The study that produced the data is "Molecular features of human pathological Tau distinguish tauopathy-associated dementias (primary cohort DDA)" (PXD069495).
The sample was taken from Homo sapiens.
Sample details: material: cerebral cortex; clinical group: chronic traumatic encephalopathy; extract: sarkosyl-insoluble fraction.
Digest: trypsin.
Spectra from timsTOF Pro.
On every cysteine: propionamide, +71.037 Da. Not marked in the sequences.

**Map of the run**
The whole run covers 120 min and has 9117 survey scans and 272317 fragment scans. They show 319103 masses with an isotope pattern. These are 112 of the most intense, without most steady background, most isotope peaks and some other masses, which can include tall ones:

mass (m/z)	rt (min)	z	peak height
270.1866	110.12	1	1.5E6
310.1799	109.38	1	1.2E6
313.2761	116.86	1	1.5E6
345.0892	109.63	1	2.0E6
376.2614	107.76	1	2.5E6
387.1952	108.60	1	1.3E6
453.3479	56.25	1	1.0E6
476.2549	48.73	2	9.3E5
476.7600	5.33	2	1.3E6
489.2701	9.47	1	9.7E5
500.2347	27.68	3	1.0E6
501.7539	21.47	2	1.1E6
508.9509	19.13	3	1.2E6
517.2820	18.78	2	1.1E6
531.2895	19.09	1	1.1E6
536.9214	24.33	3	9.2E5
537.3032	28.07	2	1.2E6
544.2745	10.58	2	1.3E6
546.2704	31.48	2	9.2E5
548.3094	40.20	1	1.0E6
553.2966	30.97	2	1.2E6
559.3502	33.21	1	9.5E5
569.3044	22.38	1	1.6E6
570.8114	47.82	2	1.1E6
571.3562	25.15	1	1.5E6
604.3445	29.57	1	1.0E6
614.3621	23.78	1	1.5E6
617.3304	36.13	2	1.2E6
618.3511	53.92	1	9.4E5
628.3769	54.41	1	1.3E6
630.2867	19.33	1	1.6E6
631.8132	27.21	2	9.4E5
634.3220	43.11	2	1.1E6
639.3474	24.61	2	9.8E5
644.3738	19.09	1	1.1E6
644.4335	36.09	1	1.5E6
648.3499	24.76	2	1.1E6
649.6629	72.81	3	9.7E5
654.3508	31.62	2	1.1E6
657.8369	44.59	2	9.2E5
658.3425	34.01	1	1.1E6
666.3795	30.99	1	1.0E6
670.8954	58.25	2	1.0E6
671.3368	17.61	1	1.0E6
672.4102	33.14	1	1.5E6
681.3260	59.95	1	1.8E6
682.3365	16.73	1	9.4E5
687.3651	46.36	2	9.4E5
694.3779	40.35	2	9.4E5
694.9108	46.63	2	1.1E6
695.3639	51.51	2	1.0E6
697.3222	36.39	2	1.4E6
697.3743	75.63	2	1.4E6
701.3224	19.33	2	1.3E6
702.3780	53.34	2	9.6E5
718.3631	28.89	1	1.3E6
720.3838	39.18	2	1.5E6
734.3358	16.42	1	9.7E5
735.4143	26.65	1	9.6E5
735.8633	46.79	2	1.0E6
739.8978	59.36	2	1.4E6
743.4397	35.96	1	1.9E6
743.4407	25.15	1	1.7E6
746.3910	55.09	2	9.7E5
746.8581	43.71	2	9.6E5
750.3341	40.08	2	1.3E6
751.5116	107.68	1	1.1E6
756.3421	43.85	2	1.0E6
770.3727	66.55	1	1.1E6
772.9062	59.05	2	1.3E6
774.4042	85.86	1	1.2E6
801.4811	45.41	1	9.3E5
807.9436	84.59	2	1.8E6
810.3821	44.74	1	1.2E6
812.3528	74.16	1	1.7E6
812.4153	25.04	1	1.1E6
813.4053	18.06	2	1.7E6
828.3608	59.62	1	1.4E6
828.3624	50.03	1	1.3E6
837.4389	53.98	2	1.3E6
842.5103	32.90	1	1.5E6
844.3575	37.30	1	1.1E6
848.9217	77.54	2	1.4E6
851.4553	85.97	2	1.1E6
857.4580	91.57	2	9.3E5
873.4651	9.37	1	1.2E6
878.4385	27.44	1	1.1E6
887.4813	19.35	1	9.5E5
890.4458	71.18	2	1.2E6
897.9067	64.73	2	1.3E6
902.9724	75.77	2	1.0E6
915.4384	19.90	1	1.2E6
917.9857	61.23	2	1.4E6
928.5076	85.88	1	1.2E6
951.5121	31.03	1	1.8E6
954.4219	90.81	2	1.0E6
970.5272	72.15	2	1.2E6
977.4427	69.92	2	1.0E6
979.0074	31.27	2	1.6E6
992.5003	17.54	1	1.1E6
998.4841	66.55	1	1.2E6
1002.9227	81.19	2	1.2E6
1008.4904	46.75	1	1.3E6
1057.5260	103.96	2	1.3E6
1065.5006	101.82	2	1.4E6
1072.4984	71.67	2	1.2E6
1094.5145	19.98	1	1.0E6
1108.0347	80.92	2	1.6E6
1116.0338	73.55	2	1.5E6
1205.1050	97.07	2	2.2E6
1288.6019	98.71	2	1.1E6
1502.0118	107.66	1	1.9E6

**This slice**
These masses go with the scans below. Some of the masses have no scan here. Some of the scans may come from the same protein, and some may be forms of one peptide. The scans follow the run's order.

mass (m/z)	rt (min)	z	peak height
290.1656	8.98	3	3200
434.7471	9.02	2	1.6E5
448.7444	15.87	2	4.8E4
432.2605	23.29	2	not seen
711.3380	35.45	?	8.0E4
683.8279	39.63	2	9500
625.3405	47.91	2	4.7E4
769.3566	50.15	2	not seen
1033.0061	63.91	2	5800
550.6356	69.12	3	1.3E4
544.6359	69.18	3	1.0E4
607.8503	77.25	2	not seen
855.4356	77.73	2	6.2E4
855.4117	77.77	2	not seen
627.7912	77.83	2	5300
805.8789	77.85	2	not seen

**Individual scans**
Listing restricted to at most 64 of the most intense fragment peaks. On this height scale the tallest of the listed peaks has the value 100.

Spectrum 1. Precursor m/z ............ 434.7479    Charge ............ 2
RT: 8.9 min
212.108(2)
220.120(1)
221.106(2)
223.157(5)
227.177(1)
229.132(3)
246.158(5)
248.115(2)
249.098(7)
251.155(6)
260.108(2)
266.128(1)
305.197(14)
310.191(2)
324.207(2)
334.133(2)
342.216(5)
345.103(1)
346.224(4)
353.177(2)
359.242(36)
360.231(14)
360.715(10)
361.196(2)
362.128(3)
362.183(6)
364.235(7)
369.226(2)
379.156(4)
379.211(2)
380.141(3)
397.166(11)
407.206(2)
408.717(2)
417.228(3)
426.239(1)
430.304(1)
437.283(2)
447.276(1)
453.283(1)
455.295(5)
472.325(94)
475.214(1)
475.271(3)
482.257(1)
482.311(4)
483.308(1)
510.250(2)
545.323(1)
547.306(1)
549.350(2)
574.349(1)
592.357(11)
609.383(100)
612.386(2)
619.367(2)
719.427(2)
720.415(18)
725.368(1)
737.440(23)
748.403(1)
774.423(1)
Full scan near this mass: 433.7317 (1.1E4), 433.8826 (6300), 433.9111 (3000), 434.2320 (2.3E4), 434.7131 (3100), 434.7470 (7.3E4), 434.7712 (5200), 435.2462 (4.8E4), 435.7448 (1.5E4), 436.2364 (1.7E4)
Matches:
#1 MQHLIAR	99%
Peak labels: LI internal = 227.177; y2-NH3+ = 229.132; y2+ = 246.158; b2+ = 260.108; QH internal = 266.128; y5++ = 305.197; y3-NH3+ = 342.216; y3+ = 359.242; y6-NH3++ = 360.715; HLI internal = 364.235; y6++ = 369.226; b3-H2O+ = 379.156; QHL internal = 379.211; b3-NH3+ = 380.141; b3+ = 397.166; prec-NH3++ = 426.239; y4-NH3+ = 455.295; y4+ = 472.325; a4+ = 482.257; b4+ = 510.250; y5-NH3+ = 592.357; y5+ = 609.383; y6-NH3+ = 720.415; y6+ = 737.440

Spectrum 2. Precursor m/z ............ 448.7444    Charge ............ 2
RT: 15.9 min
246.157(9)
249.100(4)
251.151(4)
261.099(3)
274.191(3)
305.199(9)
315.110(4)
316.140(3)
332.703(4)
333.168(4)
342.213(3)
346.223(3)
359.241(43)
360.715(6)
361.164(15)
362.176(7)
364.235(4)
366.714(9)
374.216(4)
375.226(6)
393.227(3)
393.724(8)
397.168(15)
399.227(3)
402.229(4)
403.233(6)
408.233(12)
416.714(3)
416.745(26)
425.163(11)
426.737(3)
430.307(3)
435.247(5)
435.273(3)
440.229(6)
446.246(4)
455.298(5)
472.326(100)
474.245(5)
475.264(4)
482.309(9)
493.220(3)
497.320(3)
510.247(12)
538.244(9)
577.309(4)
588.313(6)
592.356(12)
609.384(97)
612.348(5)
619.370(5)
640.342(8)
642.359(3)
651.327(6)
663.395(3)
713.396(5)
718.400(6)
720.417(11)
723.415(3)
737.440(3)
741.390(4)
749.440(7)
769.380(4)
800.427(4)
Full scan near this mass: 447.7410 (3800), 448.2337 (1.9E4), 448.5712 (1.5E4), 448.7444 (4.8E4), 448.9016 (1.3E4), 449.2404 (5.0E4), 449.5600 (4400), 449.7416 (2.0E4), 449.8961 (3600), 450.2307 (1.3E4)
Relative to scan 1, this peptide measures about 27.99 Da heavier. The peaks in common include scan 1's y2+, y3+, y4+, y5+, y5++ and y6+. Shifted by that mass: scan 1's b3+ to 425.163, b4+ to 538.244.
Matches:
#1 (fo)-MQHLIAR	85%
Peak labels: y2+ = 246.157; HL internal = 251.151; y5++ = 305.199; y3-NH3+ = 342.213; y3+ = 359.241; y6-NH3++ = 360.715; HLI internal = 364.235; a3+ = 397.168; b3+ = 425.163; HLIA internal = 435.273; prec-NH3++ = 440.229; y4-NH3+ = 455.298; y4+ = 472.326; a4+ = 510.247; b4+ = 538.244; y5-NH3+ = 592.356; y5+ = 609.384; b5+ = 651.327; y6-NH3+ = 720.417; y6+ = 737.440

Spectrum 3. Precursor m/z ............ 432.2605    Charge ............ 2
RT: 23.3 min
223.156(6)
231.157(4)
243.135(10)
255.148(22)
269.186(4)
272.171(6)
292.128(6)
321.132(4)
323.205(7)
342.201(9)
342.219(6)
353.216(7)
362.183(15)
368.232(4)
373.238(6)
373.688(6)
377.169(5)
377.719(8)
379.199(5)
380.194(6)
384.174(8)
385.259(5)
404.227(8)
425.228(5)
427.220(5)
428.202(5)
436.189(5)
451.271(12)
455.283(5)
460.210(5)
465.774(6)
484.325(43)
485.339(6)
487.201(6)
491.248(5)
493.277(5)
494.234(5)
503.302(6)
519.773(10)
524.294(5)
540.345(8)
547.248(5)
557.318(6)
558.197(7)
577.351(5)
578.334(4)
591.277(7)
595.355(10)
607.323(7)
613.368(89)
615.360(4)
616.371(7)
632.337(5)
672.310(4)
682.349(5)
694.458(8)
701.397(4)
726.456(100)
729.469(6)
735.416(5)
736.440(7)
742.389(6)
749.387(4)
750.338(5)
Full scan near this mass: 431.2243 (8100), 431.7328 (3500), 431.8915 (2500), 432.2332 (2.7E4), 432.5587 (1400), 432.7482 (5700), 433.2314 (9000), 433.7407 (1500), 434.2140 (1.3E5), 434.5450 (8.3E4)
Matches:
#1 HLEVIPR	99%
Peak labels: a2+ = 223.156; LE internal = 243.135; y2-NH3+ = 255.148; y2+ = 272.171; LEV internal = 342.201; b3-H2O+ = 362.183; y3-NH3+ = 368.232; b3+ = 380.194; y3+ = 385.259; y4+ = 484.325; y5-H2O+ = 595.355; y5+ = 613.368; y6+ = 726.456

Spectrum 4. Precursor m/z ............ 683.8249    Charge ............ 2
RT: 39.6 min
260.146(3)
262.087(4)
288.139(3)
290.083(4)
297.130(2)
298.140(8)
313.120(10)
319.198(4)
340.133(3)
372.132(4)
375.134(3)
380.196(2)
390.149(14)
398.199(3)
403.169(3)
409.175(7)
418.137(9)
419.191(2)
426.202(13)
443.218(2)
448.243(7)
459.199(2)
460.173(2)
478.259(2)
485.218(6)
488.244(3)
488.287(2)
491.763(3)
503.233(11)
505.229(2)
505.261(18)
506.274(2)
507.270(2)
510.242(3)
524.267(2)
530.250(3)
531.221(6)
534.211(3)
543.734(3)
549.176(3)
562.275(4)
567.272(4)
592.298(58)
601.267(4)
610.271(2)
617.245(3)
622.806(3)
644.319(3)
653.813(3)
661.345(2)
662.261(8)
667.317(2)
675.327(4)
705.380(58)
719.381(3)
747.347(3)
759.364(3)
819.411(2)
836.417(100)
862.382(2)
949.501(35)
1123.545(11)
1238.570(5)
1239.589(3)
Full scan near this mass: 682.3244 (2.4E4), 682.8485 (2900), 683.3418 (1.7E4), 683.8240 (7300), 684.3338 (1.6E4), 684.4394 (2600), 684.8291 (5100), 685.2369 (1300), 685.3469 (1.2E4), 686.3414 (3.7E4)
Matches:
#1 GADCIMLSGETAK	99%
Peak labels: y6-NH3++ = 288.139; y3+ = 319.198; b4+ = 418.137; y4+ = 448.243; y5-NH3+ = 488.244; y5+ = 505.261; b5+ = 531.221; y10++ = 562.275; y6+ = 592.298; b6+ = 662.261; y7+ = 705.380; y8+ = 836.417; b8+ = 862.382; y9+ = 949.501; y10+ = 1123.545; y11+ = 1238.570

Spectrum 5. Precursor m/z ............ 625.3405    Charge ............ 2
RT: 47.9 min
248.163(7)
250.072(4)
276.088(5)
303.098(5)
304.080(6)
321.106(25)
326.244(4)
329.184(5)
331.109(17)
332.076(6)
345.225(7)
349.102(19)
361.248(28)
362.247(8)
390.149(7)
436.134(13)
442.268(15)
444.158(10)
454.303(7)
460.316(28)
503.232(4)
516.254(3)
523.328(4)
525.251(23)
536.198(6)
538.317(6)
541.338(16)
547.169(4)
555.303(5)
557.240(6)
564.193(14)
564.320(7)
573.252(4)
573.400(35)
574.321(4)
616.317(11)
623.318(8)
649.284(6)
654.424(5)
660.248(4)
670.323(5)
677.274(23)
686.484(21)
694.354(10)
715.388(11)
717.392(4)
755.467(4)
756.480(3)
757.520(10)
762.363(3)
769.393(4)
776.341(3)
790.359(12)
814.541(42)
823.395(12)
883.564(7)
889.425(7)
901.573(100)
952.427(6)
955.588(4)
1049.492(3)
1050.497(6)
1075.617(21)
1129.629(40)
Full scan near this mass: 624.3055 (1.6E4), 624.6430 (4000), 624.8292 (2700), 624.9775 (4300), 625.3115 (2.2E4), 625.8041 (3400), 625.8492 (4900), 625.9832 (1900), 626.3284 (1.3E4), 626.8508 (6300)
Matches:
#1 CCSGAIIVLTK	99%
Peak labels: y2+ = 248.163; a2+ = 321.106; IIV internal = 326.244; SGAI internal = 329.184; b2+ = 349.102; y3+ = 361.248; CSGA internal = 390.149; b3+ = 436.134; y4+ = 460.316; a5+ = 536.198; y10++ = 538.317; b5+ = 564.193; y5+ = 573.400; a6+ = 649.284; b6+ = 677.274; y6+ = 686.484; y7+ = 757.520; a7+ = 762.363; b7+ = 790.359; y8+ = 814.541; y9-H2O+ = 883.564; b8+ = 889.425; y9+ = 901.573; y10+ = 1075.617

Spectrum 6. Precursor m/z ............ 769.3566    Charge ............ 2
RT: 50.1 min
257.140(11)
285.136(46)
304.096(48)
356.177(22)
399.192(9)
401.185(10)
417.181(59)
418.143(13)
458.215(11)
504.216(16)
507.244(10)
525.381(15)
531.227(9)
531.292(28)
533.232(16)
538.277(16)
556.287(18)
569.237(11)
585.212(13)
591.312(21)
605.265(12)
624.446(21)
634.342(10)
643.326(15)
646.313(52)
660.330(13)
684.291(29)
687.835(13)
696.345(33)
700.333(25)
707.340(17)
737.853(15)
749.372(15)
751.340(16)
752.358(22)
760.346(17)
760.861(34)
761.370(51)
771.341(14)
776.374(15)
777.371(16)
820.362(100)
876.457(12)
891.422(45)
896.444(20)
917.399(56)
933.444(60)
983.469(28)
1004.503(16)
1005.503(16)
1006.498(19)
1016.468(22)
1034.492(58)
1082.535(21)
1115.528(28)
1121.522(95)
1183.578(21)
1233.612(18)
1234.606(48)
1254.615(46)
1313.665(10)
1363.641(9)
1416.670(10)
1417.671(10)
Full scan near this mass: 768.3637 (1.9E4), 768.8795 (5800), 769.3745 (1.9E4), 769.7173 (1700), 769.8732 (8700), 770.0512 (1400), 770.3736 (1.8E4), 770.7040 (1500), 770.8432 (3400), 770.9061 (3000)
Matches:
#1 CELSTLCDGGELR	99%
Peak labels: b2+ = 304.096; b3+ = 417.181; y8-H2O++ = 458.215; b4+ = 504.216; y5+ = 531.292; b5+ = 605.265; y6+ = 646.313; b6-H2O+ = 700.333; prec-H2O++ = 760.346; y7+ = 820.362; y8+ = 933.444; y9-H2O+ = 1016.468; y9+ = 1034.492; y10+ = 1121.522; y11+ = 1234.606; y12+ = 1363.641

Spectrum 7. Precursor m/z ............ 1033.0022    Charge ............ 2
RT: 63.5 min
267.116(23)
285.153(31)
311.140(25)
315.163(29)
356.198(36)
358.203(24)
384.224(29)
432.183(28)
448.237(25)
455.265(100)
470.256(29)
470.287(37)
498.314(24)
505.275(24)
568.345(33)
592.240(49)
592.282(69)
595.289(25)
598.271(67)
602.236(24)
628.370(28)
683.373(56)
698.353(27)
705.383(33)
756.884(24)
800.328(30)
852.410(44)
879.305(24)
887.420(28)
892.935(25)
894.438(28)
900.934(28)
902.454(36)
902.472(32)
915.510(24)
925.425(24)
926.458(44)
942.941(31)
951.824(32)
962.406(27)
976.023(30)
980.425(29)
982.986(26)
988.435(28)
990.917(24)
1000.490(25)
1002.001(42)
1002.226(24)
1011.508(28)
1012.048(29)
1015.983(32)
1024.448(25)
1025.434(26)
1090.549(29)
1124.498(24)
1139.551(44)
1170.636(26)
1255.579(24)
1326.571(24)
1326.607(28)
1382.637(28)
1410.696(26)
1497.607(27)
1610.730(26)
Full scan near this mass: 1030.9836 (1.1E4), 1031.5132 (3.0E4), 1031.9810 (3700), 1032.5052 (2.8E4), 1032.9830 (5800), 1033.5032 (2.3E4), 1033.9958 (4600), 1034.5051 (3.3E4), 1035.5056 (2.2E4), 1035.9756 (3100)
Matches:
#1 VANAVLDGADCIM(ox)LSGETAK	99%
Peak labels: b3+ = 285.153; b4+ = 356.198; y4+ = 448.237; b5+ = 455.265; b6+ = 568.345; y6+ = 592.282; b7+ = 683.373; y7+ = 705.383; y8+ = 852.410; b10+ = 926.458; y10+ = 1139.551; y13+ = 1382.637; y15+ = 1610.730

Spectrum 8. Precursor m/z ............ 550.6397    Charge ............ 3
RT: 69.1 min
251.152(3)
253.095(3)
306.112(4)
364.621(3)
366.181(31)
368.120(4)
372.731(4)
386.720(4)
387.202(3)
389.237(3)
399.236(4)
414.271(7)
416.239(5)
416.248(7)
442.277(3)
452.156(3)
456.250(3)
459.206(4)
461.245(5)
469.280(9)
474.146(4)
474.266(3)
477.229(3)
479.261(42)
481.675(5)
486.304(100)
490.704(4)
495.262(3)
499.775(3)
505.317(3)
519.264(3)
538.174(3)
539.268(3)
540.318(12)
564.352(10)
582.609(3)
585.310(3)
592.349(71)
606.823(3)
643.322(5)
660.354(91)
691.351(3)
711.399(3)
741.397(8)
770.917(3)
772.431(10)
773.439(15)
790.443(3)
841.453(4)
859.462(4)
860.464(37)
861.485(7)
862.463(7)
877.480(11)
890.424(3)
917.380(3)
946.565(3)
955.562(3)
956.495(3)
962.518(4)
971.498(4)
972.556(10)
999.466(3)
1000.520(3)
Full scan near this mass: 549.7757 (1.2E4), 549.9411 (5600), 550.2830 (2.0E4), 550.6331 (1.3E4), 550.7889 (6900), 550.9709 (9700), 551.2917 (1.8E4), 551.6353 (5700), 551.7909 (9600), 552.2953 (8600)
Matches:
#1 DHILLPTSICPITR	99%
Peak labels: HI internal = 251.152; b2+ = 253.095; b3+ = 366.181; b7-H2O++ = 386.720; b4-H2O+ = 461.245; y4-NH3+ = 469.280; b4+ = 479.261; y4+ = 486.304; a5+ = 564.352; b5+ = 592.349; y5-NH3+ = 643.322; y5+ = 660.354; b7-H2O+ = 772.431; y6+ = 773.439; b7+ = 790.443; b8-H2O+ = 859.462; y7+ = 860.464; b8+ = 877.480; b9-H2O+ = 972.556

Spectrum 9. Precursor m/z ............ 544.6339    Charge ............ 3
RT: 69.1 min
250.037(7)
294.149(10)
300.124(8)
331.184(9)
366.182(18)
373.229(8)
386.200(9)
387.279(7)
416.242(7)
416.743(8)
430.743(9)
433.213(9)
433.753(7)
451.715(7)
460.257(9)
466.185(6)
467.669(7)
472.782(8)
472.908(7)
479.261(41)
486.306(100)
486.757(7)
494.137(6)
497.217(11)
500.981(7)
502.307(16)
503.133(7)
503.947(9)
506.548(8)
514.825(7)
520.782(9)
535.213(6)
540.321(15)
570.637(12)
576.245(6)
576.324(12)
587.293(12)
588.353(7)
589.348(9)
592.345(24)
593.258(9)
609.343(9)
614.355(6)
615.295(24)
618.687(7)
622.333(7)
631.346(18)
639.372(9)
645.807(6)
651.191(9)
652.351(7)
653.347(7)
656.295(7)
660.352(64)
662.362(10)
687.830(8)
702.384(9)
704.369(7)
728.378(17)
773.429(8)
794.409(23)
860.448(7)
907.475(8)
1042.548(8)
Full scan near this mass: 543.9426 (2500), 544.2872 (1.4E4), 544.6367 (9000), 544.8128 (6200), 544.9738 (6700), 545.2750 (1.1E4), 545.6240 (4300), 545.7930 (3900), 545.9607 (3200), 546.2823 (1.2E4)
Compared with scan 8, the neutral mass is about 18.02 Da lighter. Shared peaks include scan 8's b3+, b4+, b5+, y4+, y5+ and y6+.
Matches:
#1 DHILLPT(-h2o)SICPITR	55%
#2 DHILLPTS(-h2o)ICPITR	30%
Peak labels for the first candidate: b3+ = 366.182; y7++ = 430.743; b4+ = 479.261; y4+ = 486.306; y9++ = 520.782; b5+ = 592.345; b11++ = 622.333; y5+ = 660.352; y6+ = 773.429

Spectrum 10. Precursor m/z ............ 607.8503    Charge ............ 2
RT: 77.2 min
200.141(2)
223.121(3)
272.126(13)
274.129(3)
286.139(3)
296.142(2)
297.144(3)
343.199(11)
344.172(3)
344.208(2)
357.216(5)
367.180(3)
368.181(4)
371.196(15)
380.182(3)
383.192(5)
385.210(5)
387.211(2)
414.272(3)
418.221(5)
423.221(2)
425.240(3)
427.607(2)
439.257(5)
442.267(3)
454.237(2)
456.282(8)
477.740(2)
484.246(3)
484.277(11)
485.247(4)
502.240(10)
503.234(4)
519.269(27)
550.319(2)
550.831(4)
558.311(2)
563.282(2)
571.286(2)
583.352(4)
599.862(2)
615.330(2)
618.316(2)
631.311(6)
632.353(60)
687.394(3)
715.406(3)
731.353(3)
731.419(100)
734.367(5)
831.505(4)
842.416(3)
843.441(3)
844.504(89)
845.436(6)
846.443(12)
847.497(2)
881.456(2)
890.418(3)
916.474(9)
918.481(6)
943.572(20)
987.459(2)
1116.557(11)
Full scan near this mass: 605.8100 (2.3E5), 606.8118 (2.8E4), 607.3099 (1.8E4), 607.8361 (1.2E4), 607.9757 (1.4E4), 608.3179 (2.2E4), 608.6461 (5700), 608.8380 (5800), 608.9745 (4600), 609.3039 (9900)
Matches:
#1 GDVVIVLTGWR	99%
Peak labels: b3+ = 272.126; a4+ = 343.199; y2-NH3+ = 344.172; b4+ = 371.196; y3+ = 418.221; a5+ = 456.282; b5+ = 484.277; y4-NH3+ = 502.240; y4+ = 519.269; b6+ = 583.352; y5-NH3+ = 615.330; y5+ = 632.353; y6+ = 731.419; y7+ = 844.504; y8+ = 943.572

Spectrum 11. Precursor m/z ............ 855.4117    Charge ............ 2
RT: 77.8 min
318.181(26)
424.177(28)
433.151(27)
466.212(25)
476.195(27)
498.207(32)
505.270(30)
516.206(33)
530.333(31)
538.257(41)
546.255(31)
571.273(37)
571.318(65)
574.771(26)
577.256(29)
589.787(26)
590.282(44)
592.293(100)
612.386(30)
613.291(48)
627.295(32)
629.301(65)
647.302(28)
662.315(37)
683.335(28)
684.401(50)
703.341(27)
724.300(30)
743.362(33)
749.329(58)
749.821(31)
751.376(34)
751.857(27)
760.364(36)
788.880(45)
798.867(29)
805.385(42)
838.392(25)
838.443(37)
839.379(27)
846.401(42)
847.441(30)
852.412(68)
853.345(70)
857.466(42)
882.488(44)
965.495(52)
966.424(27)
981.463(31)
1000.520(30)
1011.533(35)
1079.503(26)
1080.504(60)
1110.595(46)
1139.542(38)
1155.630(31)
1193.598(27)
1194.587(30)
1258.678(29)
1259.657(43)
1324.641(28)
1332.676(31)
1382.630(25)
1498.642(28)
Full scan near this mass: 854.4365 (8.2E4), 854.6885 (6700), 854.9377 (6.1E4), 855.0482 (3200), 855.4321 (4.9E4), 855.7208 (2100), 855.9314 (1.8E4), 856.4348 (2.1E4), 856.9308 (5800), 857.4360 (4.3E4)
Compared with scan 7, the neutral mass is about 355.18 Da lighter. Recurring here: that scan's y6+, y8+, y10+ and y13+. Moved by the same mass: that scan's b10+ to 571.273 (b6+ here).
Matches:
#1 VLDGADCIM(ox)LSGETAK	90%
Peak labels: b6+ = 571.273; y6+ = 592.293; y14++ = 749.329; prec-H2O++ = 846.401; y8+ = 852.412; y9+ = 965.495; y10+ = 1139.542; y13+ = 1382.630

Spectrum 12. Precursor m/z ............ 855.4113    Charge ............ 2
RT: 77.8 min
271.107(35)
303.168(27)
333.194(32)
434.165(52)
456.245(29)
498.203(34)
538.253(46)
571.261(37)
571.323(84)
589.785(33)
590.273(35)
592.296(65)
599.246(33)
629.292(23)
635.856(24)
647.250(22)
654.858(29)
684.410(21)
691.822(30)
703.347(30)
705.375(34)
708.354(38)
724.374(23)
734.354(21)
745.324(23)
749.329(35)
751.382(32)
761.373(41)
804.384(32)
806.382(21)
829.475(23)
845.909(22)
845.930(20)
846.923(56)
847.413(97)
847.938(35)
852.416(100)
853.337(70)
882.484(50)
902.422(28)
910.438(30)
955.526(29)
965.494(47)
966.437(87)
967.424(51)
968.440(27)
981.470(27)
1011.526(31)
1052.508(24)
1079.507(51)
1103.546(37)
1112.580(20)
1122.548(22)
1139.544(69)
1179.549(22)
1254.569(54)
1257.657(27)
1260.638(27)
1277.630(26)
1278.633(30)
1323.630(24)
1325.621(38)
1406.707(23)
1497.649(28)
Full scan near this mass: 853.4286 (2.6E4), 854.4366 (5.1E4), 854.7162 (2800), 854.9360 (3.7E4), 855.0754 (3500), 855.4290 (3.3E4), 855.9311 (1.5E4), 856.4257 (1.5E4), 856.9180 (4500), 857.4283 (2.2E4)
The same precursor as scan 11 and at about the same time. The peaks in common include that scan's y6+, y8+, y9+, y10+ and y14++.
Matches:
#1 VLDGADCIM(ox)LSGETAK	99%
Peak labels: b5+ = 456.245; y6+ = 592.296; y13++ = 691.822; y7+ = 705.375; b7+ = 745.324; y14++ = 749.329; y8+ = 852.416; y9+ = 965.494; y10+ = 1139.544; y11+ = 1254.569; y12+ = 1325.621; y14+ = 1497.649

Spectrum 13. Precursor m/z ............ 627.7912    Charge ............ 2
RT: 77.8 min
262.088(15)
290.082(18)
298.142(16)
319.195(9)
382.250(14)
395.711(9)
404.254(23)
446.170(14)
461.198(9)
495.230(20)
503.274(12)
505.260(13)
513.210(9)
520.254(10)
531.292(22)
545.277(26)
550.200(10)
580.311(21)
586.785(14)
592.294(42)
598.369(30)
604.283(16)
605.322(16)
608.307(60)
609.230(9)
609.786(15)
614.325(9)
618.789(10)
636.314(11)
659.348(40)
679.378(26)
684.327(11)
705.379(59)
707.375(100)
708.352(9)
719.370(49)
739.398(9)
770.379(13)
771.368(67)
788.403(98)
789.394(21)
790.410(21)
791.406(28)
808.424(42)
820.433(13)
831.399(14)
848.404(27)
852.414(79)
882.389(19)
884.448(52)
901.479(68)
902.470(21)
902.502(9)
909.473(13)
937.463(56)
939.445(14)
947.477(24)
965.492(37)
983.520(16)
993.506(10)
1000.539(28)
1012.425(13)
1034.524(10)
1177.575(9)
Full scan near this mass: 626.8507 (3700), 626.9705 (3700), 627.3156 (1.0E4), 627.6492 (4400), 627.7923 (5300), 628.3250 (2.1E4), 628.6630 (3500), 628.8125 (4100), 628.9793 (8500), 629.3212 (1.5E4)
Relative to scan 12, this peptide measures about 455.24 Da lighter. Recurring here: scan 12's y6+, y7+, y8+ and y9+. Shifted by that mass: that scan's b7+ to 290.082 (b2+ here).
Matches:
#1 DCIM(ox)LSGETAK	99%
Peak labels: a2+ = 262.088; b2+ = 290.082; y3+ = 319.195; y5+ = 505.260; b4+ = 550.200; y6+ = 592.294; prec-H2O++ = 618.789; y7+ = 705.379; y8+ = 852.414; y9-H2O+ = 947.477; y9+ = 965.492

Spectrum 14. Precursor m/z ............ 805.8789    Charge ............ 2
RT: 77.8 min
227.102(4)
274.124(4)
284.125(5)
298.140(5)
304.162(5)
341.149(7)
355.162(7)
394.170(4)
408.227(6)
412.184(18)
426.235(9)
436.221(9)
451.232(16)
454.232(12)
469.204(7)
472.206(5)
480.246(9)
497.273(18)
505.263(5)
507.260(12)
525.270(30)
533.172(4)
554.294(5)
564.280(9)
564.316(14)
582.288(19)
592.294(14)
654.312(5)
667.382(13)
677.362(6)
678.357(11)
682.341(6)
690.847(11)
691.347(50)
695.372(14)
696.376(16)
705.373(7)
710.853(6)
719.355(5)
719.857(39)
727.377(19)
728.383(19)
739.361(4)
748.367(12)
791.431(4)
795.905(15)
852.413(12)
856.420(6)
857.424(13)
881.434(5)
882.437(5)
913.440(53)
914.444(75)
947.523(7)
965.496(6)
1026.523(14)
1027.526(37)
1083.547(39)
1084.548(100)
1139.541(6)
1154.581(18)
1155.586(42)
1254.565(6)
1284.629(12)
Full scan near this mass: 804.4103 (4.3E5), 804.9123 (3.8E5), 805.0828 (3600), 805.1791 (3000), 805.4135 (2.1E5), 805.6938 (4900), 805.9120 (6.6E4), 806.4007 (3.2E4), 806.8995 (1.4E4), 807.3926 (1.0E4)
Against scan 12, the neutral mass is about 99.06 Da lighter. Recurring here: scan 12's y6+, y7+, y8+, y9+, y10+ and y11+.
Matches:
#1 LDGADCIM(ox)LSGETAK	90%
Peak labels: b5+ = 472.206; y5+ = 505.263; y6+ = 592.294; y12-H2O++ = 654.312; y7+ = 705.373; y8+ = 852.413; y9+ = 965.496; y10+ = 1139.541; y11+ = 1254.565

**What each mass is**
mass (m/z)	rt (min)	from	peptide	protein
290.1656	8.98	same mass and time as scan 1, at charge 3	MQHLIAR	PKM
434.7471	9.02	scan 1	MQHLIAR	PKM
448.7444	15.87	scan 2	(fo)-MQHLIAR	PKM
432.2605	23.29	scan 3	HLEVIPR	DGKG
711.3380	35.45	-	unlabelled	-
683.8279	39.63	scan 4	GADCIMLSGETAK	PKM (or a close relative)
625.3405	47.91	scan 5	CCSGAIIVLTK	PKM
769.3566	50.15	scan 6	CELSTLCDGGELR	DGKG
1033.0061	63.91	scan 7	VANAVLDGADCIM(ox)LSGETAK	PKM (or a close relative)
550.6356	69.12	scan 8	DHILLPTSICPITR	DGKG
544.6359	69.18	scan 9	DHILLPT(-h2o)SICPITR (site uncertain)	DGKG
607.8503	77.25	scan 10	GDVVIVLTGWR	PKM
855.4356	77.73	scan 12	VLDGADCIM(ox)LSGETAK	PKM (or a close relative)
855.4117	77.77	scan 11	VLDGADCIM(ox)LSGETAK	PKM (or a close relative)
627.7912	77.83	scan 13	DCIM(ox)LSGETAK	PKM (or a close relative)
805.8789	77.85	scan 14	LDGADCIM(ox)LSGETAK	PKM (or a close relative)

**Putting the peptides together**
- Scans 1, 2, 4, 5, 7, 10, 11, 12, 13 and 14: 8 peptides of Pyruvate kinase PKM (PKM, P14618). These scans cover residues 348-367, 377-383, 423-433 and 506-516 of its 531 residues. 5 of the peptides could also come from a close relative.
- Scans 3, 6, 8 and 9: 3 peptides of Diacylglycerol kinase gamma (DGKG, P49619). These scans cover residues 377-403 and 559-565 of its 791 residues.